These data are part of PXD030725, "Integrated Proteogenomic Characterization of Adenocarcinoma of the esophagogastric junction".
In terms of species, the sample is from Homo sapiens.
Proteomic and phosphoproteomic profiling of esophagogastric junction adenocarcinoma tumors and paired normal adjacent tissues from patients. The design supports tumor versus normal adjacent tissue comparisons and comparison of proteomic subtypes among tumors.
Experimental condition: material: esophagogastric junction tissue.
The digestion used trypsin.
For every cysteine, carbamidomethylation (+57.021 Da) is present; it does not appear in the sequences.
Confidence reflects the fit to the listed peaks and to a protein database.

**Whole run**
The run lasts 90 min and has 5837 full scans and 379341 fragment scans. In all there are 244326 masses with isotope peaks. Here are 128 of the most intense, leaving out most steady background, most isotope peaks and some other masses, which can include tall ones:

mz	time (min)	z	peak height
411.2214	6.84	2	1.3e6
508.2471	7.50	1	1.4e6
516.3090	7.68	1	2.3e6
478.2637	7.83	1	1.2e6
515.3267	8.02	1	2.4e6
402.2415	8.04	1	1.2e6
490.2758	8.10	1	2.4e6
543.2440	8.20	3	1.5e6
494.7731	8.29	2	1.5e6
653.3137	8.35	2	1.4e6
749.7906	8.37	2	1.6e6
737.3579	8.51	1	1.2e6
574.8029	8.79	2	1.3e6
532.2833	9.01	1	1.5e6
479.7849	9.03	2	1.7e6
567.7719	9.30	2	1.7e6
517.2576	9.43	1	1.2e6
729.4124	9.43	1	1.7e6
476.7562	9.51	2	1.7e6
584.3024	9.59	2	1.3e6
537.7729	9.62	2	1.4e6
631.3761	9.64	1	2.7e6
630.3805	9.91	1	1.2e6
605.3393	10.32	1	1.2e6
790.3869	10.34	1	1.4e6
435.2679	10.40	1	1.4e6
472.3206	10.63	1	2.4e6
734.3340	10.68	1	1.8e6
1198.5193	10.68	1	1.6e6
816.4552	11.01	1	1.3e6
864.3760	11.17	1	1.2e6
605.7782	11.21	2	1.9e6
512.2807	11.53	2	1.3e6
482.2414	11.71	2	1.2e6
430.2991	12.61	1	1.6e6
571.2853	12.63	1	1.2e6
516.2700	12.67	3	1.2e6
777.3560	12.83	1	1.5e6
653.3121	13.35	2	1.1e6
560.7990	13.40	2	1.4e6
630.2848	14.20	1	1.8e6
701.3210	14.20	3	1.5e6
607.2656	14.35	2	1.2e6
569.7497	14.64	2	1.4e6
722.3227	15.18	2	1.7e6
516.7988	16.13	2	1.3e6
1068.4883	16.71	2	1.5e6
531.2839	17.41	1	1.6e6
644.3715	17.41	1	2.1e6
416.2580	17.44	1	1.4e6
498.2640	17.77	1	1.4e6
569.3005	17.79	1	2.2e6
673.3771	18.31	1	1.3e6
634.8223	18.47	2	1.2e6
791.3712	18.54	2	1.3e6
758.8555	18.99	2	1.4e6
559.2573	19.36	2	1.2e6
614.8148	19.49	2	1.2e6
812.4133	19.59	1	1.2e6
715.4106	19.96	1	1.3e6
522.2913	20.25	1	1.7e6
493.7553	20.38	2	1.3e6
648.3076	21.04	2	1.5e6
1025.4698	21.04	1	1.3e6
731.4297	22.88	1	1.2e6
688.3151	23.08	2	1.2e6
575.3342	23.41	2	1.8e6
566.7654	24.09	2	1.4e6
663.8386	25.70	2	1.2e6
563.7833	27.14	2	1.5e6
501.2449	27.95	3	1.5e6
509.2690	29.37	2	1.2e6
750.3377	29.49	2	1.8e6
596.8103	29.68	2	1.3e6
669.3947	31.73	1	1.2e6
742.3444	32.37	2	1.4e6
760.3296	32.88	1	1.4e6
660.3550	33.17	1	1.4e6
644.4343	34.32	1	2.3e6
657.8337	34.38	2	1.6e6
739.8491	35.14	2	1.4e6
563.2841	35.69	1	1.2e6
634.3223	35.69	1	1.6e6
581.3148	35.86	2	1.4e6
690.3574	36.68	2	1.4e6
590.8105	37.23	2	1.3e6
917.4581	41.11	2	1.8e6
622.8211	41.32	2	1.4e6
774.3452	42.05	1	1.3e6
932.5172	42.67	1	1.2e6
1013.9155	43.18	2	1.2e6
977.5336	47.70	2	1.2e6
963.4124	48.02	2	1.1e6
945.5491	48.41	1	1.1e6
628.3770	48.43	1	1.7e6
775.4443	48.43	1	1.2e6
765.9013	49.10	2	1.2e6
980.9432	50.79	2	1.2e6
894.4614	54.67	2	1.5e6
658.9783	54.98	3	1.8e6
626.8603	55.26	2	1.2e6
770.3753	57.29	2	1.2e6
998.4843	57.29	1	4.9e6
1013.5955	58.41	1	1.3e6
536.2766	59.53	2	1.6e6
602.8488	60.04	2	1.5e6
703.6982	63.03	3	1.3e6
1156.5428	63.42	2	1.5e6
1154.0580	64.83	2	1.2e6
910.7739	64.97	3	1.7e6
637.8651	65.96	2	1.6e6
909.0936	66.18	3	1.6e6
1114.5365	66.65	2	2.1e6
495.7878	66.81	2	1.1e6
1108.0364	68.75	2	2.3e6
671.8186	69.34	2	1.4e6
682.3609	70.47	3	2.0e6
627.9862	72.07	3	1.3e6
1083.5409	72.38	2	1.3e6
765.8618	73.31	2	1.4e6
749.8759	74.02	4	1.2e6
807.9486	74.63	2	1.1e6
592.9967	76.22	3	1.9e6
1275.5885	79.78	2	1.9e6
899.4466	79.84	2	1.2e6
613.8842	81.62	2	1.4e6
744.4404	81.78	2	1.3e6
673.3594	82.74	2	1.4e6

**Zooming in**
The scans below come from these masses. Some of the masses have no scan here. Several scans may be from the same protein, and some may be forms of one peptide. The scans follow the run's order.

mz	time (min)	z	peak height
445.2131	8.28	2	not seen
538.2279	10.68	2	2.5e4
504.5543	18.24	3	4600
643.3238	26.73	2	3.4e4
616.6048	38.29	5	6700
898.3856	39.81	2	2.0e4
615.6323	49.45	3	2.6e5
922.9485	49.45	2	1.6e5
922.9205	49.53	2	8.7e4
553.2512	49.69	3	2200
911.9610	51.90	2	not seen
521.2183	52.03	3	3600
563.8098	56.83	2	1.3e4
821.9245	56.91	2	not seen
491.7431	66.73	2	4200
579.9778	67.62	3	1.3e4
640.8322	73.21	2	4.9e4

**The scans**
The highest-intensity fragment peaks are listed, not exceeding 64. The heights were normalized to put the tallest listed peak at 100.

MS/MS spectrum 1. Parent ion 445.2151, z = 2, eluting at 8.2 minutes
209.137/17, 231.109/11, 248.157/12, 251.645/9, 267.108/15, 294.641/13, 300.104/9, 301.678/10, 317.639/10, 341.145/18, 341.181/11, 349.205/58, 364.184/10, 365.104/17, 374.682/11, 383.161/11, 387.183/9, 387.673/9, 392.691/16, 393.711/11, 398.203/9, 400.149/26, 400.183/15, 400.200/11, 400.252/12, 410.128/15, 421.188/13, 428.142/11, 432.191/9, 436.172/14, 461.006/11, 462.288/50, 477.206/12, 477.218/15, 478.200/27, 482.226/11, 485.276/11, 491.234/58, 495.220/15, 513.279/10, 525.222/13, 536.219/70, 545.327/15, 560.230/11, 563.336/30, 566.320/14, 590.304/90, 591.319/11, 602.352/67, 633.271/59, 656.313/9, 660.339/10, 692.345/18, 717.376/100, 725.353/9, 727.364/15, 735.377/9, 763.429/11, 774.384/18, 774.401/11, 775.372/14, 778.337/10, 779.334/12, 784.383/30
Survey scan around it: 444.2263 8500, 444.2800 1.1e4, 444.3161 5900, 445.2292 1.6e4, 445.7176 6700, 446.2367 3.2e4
Peptide matches: not identified

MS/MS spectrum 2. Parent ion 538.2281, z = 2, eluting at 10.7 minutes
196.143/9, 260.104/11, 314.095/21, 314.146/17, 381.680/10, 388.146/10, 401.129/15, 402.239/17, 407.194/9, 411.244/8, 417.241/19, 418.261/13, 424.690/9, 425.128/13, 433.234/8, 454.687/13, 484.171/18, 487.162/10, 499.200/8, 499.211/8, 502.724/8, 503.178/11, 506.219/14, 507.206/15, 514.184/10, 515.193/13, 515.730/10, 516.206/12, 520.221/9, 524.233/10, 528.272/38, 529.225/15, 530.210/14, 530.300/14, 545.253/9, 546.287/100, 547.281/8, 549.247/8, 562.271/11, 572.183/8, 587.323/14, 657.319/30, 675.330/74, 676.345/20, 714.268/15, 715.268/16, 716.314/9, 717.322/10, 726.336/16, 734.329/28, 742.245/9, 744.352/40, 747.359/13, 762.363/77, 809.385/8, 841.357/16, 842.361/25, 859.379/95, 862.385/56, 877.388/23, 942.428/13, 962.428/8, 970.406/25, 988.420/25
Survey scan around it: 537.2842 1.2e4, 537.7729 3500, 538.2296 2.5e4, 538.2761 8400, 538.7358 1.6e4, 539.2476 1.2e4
Peptide matches: {"DTDS(-h2o)EEEIR": 0.45, "DTD(-h2o)SEEEIR": 0.20, "DT(-h2o)DSEEEIR": 0.10, "D(-h2o)TDSEEEIR": 0.10}
These differ only in where the modification sits.
Source protein: Calmodulin-1 (CALM1, P0DP23)
Annotated peaks (first sequence): y3 at 417.241 | y4 at 546.287 | y5 at 675.330 | y6 at 744.352 | y7 at 859.379 | b4 at 401.129 | y4-H2O at 528.272 | y5-H2O at 657.319 | y6-H2O at 726.336 | b3-H2O at 314.095 | parent-H2O²⁺ at 529.225

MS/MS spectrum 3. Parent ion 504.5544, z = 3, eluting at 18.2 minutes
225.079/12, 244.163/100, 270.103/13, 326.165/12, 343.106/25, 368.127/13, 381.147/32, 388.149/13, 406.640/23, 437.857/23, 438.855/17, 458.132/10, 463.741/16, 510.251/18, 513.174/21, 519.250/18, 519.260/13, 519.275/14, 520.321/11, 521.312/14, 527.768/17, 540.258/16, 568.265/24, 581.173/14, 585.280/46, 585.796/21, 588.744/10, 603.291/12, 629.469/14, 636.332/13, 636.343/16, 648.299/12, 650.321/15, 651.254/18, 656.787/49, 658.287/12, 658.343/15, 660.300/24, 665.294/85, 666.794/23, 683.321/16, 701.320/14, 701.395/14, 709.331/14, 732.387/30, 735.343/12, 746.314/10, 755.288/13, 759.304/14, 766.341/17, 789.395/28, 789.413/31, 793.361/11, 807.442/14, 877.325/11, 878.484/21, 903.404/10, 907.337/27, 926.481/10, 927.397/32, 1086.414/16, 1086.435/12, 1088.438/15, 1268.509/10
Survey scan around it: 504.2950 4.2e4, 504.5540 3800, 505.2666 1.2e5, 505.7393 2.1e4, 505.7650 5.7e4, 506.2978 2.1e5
Peptide matches: {"(pyro)-EACDQHGPDLYPK": 0.75}
Source protein: Oxygen-dependent coproporphyrinogen-III oxidase, mitochondrial (CPOX, P36551), if the peptide is right
Annotated peaks: y2 at 244.163 | y4 at 520.321 | y6 at 732.387 | y7 at 789.413 | y8 at 926.481 | y8²⁺ at 463.741 | y9²⁺ at 527.768 | y10²⁺ at 585.280 | y11²⁺ at 665.294 | b3 at 343.106 | b4 at 458.132 | b8 at 877.325 | b11 at 1268.509 | y9-NH3²⁺ at 519.260 | y11-NH3²⁺ at 656.787

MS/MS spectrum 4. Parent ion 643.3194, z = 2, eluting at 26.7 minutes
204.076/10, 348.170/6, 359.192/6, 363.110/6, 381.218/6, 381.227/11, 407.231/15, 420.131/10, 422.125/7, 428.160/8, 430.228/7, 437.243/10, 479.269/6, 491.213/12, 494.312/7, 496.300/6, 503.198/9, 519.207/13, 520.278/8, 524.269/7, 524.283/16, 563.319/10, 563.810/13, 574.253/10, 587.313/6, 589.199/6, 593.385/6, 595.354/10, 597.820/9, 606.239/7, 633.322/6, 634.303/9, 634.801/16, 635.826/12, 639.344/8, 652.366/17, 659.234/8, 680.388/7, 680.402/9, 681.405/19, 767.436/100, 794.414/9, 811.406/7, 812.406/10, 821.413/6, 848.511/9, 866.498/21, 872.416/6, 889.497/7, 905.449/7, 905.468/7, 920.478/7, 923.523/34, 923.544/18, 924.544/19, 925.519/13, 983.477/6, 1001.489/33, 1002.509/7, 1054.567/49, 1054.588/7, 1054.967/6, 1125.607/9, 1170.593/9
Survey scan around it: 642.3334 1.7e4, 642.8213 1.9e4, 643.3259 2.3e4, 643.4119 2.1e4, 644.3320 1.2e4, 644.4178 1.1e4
Peptide matches: {"CAMGVSSVIHPK": 0.99}
Source protein: Oxygen-dependent coproporphyrinogen-III oxidase, mitochondrial (CPOX, P36551)
Annotated peaks: y3 at 381.227 | y4 at 494.312 | y5 at 593.385 | y6 at 680.402 | y7 at 767.436 | y8 at 866.498 | y9 at 923.523 | y10 at 1054.567 | y11 at 1125.607 | y11²⁺ at 563.319 | b3 at 363.110 | b4 at 420.131 | b5 at 519.207 | b6 at 606.239 | y8-H2O at 848.511 | a2 at 204.076 | parent-NH3²⁺ at 634.801

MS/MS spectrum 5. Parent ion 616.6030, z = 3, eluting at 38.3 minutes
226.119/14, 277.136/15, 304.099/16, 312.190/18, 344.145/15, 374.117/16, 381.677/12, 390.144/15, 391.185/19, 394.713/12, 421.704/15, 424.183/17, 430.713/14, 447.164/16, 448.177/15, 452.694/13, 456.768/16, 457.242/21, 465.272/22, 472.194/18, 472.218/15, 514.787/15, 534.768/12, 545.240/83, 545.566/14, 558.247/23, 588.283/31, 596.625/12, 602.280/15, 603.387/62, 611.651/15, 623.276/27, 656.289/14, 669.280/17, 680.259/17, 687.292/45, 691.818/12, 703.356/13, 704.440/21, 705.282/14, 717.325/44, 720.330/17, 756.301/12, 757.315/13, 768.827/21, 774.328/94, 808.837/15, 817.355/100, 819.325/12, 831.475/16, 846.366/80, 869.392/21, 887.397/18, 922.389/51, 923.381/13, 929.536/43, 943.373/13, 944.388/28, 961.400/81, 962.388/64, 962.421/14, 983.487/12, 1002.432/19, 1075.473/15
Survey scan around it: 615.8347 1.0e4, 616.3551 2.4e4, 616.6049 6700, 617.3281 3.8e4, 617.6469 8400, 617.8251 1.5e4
Peptide matches: {"AKDQN(deam)ESLDEEMFYK": 0.85, "AKDQ(deam)NESLDEEMFYK": 0.15}
These differ only in where the modification sits.
Source protein: Fermitin family homolog 2 (FERMT2, Q96AC1)
Annotated peaks (first sequence): y3 at 457.242 | y4 at 588.283 | y5 at 717.325 | y6 at 846.366 | y7 at 961.400 | b5 at 558.247 | b6 at 687.292 | b6²⁺ at 344.145 | b7 at 774.328 | b8 at 887.397 | b9 at 1002.432 | y7-H2O at 943.373 | y7-H2O²⁺ at 472.194 | b6-H2O at 669.280 | b8-H2O at 869.392 | int DEE at 374.117

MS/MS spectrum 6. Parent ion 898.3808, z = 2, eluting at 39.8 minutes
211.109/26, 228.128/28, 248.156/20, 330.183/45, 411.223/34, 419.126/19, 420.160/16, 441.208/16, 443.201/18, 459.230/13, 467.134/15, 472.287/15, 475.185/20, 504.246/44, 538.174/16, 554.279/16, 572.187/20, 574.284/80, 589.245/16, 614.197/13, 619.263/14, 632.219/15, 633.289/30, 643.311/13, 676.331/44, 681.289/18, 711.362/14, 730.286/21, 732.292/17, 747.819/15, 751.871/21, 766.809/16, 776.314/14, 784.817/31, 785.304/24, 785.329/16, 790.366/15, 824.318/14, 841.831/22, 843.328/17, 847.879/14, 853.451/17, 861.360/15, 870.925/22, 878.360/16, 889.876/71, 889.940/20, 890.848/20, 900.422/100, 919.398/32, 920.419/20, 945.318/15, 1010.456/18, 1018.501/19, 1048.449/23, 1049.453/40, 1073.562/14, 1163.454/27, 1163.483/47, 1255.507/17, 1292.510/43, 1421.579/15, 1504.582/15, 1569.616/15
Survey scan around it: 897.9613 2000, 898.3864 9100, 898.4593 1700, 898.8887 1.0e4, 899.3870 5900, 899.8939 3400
Peptide matches: {"LNFEEDEEDTYYTK": 0.99}
Source protein: Regulator of nonsense transcripts 1 (UPF1, Q92900)
Annotated peaks: y2 at 248.156 | y3 at 411.223 | y4 at 574.284 | y6 at 790.366 | y7 at 919.398 | y8 at 1048.449 | y9 at 1163.483 | y10 at 1292.510 | y11 at 1421.579 | y12²⁺ at 784.817 | y13²⁺ at 841.831 | b4 at 504.246 | b5 at 633.289 | y12-NH3²⁺ at 776.314 | b2-NH3 at 211.109 | parent-NH3²⁺ at 889.876

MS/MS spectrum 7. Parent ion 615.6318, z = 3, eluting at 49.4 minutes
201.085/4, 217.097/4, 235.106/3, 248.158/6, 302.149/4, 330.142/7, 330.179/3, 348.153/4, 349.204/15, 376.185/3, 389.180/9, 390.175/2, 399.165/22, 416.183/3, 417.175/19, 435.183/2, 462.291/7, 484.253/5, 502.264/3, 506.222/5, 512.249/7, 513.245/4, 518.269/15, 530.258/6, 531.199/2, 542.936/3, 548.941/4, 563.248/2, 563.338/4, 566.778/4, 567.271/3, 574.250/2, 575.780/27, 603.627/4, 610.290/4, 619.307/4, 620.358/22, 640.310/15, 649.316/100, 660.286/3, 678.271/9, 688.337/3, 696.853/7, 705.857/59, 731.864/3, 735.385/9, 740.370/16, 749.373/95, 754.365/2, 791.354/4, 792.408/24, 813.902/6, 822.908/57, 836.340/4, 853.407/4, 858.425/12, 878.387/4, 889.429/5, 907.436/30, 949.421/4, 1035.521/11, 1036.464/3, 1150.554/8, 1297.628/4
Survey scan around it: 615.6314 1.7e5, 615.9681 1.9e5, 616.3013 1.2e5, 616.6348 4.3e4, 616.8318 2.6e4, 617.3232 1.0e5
Peptide matches: {"EAFSLFDKDGDGTITTK": 0.99}
Source protein: Calmodulin-1 (CALM1, P0DP23)
Annotated peaks: y2 at 248.158 | y3 at 349.204 | y4 at 462.291 | y5 at 563.338 | y6 at 620.358 | y7 at 735.385 | y8 at 792.408 | y9 at 907.436 | y10 at 1035.521 | y10²⁺ at 518.269 | y11 at 1150.554 | y11²⁺ at 575.780 | y12 at 1297.628 | y12²⁺ at 649.316 | y13²⁺ at 705.857 | y14²⁺ at 749.373 | y15²⁺ at 822.908 | y15³⁺ at 548.941 | y16²⁺ at 858.425 | b2 at 201.085 | b3 at 348.153 | b4 at 435.183 | y9-H2O at 889.429 | y11-H2O²⁺ at 566.778 | y11-NH3²⁺ at 567.271 | y12-H2O²⁺ at 640.310 | y13-H2O²⁺ at 696.853 | y14-H2O²⁺ at 740.370 | y15-H2O²⁺ at 813.902 | b3-H2O at 330.142 | b4-H2O at 417.175 | b5-H2O at 530.258 | b9-NH3 at 1036.464 | int FS-H2O at 217.097 | int FS at 235.106 | int LFD at 376.185 | int FDKD at 506.222

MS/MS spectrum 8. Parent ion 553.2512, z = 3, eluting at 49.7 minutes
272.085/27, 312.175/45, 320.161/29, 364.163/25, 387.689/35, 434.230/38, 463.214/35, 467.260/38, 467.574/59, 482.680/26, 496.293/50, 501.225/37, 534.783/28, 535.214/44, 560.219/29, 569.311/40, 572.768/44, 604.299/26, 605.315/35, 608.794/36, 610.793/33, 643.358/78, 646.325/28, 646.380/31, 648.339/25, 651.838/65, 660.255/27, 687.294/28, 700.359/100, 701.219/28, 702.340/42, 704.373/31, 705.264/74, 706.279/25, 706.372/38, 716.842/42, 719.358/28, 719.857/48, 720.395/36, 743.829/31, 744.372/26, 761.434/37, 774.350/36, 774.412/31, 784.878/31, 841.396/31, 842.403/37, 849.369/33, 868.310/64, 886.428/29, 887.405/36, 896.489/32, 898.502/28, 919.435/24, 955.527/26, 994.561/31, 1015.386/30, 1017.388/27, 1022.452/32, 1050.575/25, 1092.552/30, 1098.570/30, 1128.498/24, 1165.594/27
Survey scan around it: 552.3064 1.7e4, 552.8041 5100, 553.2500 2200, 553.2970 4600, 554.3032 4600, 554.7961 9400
Peptide matches: {"KWCDDYFFIAHR": 0.90}
Source protein: Oxygen-dependent coproporphyrinogen-III oxidase, mitochondrial (CPOX, P36551)
Annotated peaks: y2 at 312.175 | y4 at 496.293 | y5 at 643.358 | b5 at 705.264 | b6 at 868.310 | b7 at 1015.386

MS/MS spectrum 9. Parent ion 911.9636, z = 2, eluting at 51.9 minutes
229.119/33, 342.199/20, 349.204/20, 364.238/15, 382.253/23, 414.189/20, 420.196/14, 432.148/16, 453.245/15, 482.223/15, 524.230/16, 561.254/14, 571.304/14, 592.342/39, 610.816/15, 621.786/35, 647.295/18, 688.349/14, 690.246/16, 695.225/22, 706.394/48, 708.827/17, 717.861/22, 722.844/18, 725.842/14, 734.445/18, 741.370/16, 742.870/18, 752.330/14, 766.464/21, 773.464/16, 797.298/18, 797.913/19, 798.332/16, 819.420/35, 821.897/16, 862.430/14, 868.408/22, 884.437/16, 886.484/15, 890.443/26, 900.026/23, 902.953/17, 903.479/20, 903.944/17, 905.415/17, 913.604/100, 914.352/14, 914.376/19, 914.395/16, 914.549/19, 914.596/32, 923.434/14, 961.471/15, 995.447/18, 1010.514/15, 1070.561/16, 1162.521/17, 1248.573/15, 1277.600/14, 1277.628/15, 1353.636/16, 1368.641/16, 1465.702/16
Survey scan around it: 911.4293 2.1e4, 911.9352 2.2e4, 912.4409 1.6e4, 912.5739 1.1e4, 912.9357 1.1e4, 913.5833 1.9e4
Peptide matches: unassigned

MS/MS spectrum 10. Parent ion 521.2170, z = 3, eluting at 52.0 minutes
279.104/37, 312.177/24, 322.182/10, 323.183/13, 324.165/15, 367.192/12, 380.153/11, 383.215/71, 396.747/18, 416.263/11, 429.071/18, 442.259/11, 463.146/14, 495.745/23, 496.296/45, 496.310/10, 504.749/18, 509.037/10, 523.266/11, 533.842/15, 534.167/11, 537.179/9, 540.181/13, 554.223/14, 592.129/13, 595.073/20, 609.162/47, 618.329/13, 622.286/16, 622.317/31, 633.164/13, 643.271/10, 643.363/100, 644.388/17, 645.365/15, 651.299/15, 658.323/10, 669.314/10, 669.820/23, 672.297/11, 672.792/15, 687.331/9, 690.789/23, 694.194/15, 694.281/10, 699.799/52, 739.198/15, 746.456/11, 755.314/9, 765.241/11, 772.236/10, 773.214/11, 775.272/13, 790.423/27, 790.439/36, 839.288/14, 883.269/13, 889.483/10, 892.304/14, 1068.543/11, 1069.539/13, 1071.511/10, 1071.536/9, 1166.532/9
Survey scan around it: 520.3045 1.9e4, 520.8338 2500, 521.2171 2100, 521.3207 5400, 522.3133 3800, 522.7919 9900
Compared with scan 8, the neutral mass is about 96.10 Da lighter. Recurring here: that scan's y2, y4 and y5. Shifted by that mass: that scan's b5 to 609.162 (b4 here).
Peptide matches: {"W(diox)CDDYFFIAHR": 0.90}
Source protein: Oxygen-dependent coproporphyrinogen-III oxidase, mitochondrial (CPOX, P36551)
Annotated peaks: y2 at 312.177 | y3 at 383.215 | y4 at 496.296 | y5 at 643.363 | y5²⁺ at 322.182 | y6 at 790.439 | y8 at 1068.543 | y10²⁺ at 672.297 | b4 at 609.162 | b5 at 772.236 | b10²⁺ at 694.281 | y9-NH3 at 1166.532 | y8 isotope at 1069.539

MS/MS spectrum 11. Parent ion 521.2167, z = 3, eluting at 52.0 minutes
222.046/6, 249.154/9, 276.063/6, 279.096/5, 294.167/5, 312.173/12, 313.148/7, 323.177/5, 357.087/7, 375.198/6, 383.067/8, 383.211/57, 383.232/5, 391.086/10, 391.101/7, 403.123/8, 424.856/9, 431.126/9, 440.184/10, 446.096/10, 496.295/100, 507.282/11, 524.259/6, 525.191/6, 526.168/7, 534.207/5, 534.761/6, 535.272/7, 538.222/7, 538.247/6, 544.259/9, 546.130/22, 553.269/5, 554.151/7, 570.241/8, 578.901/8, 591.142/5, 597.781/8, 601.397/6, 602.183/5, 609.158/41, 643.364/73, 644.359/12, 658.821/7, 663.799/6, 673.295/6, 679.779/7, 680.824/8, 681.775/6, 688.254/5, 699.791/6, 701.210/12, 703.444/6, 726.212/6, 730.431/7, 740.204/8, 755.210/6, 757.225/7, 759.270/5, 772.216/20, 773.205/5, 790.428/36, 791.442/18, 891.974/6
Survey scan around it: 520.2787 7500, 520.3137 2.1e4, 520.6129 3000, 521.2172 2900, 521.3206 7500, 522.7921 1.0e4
Same precursor as scan 10 and at about the same time. Recurring here: scan 10's b4, y2, y3, y4, y5 and y6.
Peptide matches: {"W(diox)CDDYFFIAHR": 0.85}
Source protein: Oxygen-dependent coproporphyrinogen-III oxidase, mitochondrial (CPOX, P36551)
Annotated peaks: y2 at 312.173 | y3 at 383.211 | y4 at 496.295 | y5 at 643.364 | y6 at 790.428 | y8²⁺ at 534.761 | b4 at 609.158 | b5 at 772.216 | b4-H2O at 591.142 | int CD at 276.063 | int DY at 279.096 | int CDD at 391.086 | int CDDY at 554.151

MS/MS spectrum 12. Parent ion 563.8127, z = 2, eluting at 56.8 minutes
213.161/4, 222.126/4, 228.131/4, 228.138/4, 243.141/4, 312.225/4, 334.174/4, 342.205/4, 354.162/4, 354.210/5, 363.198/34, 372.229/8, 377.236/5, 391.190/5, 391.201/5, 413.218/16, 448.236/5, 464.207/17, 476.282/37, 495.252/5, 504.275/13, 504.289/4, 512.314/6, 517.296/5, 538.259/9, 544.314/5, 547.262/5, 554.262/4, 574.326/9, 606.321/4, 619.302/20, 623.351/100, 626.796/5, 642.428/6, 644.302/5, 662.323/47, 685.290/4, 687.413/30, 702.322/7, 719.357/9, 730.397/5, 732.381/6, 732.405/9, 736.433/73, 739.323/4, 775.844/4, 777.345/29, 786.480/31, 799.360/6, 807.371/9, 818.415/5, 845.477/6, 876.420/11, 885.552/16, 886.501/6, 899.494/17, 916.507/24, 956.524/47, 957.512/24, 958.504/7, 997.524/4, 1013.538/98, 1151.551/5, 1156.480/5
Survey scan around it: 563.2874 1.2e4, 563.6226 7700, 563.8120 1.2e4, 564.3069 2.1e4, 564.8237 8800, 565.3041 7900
Peptide matches: {"IGGYIFLSTR": 0.99}
Source protein: Fermitin family homolog 2 (FERMT2, Q96AC1) (or a close relative)
Annotated peaks: y3 at 363.198 | y4 at 476.282 | y5 at 623.351 | y6 at 736.433 | y7 at 899.494 | y8 at 956.524 | y9 at 1013.538 | b3 at 228.131 | b4 at 391.201 | b5 at 504.275 | y5-NH3 at 606.321 | int GYI at 334.174

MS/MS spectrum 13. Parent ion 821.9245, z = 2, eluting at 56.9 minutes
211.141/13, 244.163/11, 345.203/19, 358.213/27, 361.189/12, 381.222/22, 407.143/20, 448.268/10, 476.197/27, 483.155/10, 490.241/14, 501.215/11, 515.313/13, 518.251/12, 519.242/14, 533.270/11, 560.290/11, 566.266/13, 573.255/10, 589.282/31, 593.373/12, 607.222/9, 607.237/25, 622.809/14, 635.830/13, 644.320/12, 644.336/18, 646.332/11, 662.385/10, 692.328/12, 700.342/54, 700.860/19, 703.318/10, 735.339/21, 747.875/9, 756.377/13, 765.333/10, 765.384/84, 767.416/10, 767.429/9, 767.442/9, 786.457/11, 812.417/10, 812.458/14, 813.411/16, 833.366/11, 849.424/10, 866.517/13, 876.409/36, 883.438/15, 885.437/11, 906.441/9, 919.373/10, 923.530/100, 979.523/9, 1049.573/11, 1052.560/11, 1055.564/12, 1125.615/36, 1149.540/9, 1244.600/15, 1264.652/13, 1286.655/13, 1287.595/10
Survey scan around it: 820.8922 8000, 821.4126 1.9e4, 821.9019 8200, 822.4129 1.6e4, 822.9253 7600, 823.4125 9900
Relative to scan 4, this peptide measures about 357.21 Da heavier. The peaks in common include scan 4's y3, y5, y7, y8, y9 and y11. Shifted by that mass: that scan's b5 to 876.409 (b8 here).
Peptide matches: {"LPFCAMGVSSVIHPK": 0.99}
Source protein: Oxygen-dependent coproporphyrinogen-III oxidase, mitochondrial (CPOX, P36551)
Annotated peaks: y2 at 244.163 | y3 at 381.222 | y5 at 593.373 | y7 at 767.442 | y8 at 866.517 | y9 at 923.530 | y11 at 1125.615 | y14²⁺ at 765.384 | b2 at 211.141 | b3 at 358.213 | b4 at 518.251 | b5 at 589.282 | b8 at 876.409 | b11 at 1149.540 | b13²⁺ at 700.342 | y6-H2O at 662.385 | y14-H2O²⁺ at 756.377 | b12-H2O at 1244.600 | parent-NH3²⁺ at 813.411 | int PFCA at 476.197 | int PFCAM at 607.237

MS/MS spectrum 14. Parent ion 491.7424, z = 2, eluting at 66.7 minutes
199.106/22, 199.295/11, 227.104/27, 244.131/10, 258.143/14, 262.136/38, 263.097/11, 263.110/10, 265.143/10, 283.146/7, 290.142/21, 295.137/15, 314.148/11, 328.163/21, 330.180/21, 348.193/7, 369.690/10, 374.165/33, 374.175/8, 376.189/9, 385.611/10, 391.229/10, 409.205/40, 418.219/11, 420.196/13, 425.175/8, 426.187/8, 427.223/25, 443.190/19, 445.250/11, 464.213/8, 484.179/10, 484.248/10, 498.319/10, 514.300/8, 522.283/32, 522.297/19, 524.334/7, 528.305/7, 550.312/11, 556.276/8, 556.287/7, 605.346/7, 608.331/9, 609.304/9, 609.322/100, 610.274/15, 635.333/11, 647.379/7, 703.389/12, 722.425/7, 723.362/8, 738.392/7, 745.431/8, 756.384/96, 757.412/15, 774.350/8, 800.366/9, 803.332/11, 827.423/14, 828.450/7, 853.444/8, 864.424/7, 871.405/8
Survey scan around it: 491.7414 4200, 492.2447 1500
Peptide matches: {"(+26)-EAFSLFDK": 0.90}
Source protein: Calmodulin-1 (CALM1, P0DP23) (or a close relative)
Annotated peaks: y2 at 262.136 | y3 at 409.205 | y4 at 522.297 | y5 at 609.322 | y6 at 756.384 | y7 at 827.423 | b2 at 227.104 | b3 at 374.175 | y2-H2O at 244.131 | y6-H2O at 738.392 | y6-H2O²⁺ at 369.690 | b4-H2O at 443.190 | b5-H2O at 556.276 | a2 at 199.106

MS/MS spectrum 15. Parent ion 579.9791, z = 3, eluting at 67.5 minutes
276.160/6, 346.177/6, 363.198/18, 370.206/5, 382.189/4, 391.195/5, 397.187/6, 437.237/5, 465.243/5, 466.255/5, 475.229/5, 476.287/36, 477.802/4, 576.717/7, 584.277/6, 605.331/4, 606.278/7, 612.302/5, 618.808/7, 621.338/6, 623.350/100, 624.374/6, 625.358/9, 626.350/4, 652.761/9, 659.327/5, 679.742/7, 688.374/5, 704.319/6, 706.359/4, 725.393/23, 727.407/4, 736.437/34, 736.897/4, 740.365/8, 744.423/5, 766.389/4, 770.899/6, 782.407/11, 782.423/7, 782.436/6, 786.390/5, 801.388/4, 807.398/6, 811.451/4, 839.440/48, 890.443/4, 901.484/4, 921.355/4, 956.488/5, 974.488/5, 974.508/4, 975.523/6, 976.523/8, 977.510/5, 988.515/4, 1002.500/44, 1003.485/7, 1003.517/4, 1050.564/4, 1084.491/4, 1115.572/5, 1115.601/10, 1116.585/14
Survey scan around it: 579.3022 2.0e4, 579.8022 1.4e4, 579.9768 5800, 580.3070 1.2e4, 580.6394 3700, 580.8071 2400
Compared with scan 12, the neutral mass is about 611.30 Da heavier. Shared peaks include scan 12's y3, y4, y5 and y6. Moved by the same mass: that scan's b3 to 839.440 (b8 here), b4 to 1002.500 (b9 here), b5 to 1115.601 (b10 here).
Peptide matches: {"VVHEFIGGYIFLSTR": 0.99}
Source protein: Fermitin family homolog 2 (FERMT2, Q96AC1)
Annotated peaks: y3 at 363.198 | y4 at 476.287 | y5 at 623.350 | y6 at 736.437 | b4 at 465.243 | b5 at 612.302 | b6 at 725.393 | b7 at 782.423 | b8 at 839.440 | b9 at 1002.500 | b10 at 1115.601 | b12²⁺ at 688.374 | b14²⁺ at 782.407 | y3-NH3 at 346.177 | y5-H2O at 605.331 | a8 at 811.451 | a9 at 974.508 | int IGGY at 391.195

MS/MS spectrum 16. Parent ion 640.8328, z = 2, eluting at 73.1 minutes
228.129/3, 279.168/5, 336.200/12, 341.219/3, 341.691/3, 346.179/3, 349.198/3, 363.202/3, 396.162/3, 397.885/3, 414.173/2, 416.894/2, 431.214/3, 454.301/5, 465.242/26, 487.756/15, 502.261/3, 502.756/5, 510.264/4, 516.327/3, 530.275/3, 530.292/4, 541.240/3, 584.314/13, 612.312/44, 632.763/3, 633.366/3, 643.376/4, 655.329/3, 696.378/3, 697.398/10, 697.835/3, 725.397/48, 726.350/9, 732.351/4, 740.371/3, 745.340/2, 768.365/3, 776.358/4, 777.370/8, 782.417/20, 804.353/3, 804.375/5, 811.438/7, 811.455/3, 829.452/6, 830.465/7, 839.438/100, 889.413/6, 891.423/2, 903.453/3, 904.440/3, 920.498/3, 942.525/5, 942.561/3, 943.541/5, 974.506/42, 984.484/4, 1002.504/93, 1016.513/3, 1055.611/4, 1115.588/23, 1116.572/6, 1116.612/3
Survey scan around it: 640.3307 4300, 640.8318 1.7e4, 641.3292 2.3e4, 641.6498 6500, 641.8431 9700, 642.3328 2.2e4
Against scan 15, the neutral mass is about 457.26 Da lighter. The peaks in common include that scan's b4, b5, b6, b7, b8, b9 and b10. Moved by the same mass: that scan's y6 to 279.168 (y2 here).
Peptide matches: {"VVHEFIGGYIF": 0.99}
Source protein: Fermitin family homolog 2 (FERMT2, Q96AC1)
Annotated peaks: y2 at 279.168 | b3 at 336.200 | b4 at 465.242 | b5 at 612.312 | b6 at 725.397 | b6²⁺ at 363.202 | b7 at 782.417 | b8 at 839.438 | b9 at 1002.504 | b10 at 1115.588 | b9-H2O at 984.484 | a5 at 584.314 | a6 at 697.398 | a8 at 811.438 | a9 at 974.506 | int HEF-H2O at 396.162 | int HEF at 414.173

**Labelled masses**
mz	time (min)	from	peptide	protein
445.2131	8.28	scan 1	unassigned	-
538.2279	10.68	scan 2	DTDS(-h2o)EEEIR (site uncertain)	CALM1
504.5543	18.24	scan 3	(pyro)-EACDQHGPDLYPK (uncertain)	CPOX, if the peptide is right
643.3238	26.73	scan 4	CAMGVSSVIHPK	CPOX
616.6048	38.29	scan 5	AKDQN(deam)ESLDEEMFYK (site uncertain)	FERMT2
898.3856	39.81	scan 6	LNFEEDEEDTYYTK	UPF1
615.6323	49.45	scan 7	EAFSLFDKDGDGTITTK	CALM1
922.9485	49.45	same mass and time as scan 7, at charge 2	EAFSLFDKDGDGTITTK	CALM1
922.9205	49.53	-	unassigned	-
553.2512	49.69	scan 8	KWCDDYFFIAHR	CPOX
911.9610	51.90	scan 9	unassigned	-
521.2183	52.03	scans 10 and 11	W(diox)CDDYFFIAHR	CPOX
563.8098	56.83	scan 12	IGGYIFLSTR	FERMT2 (or a close relative)
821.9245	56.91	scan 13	LPFCAMGVSSVIHPK	CPOX
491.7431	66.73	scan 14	(+26)-EAFSLFDK	CALM1 (or a close relative)
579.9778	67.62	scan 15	VVHEFIGGYIFLSTR	FERMT2
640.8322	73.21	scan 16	VVHEFIGGYIF	FERMT2

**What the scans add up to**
- Scans 2, 7 and 14: 3 peptides of Calmodulin-1 (CALM1, P0DP23). These scans cover residues 15-31 and 79-87 of its 149 residues. 1 of the peptides could also come from a close relative.
- Scans 4, 8, 10, 11 and 13: 4 peptides of Oxygen-dependent coproporphyrinogen-III oxidase, mitochondrial (CPOX, P36551). These scans cover residues 236-250 and 317-328 of its 454 residues. Scan 3 may belong here too.
- Scans 5, 12, 15 and 16: 4 peptides of Fermitin family homolog 2 (FERMT2, Q96AC1). These scans cover residues 645-674 of its 680 residues. 1 of the peptides could also come from a close relative.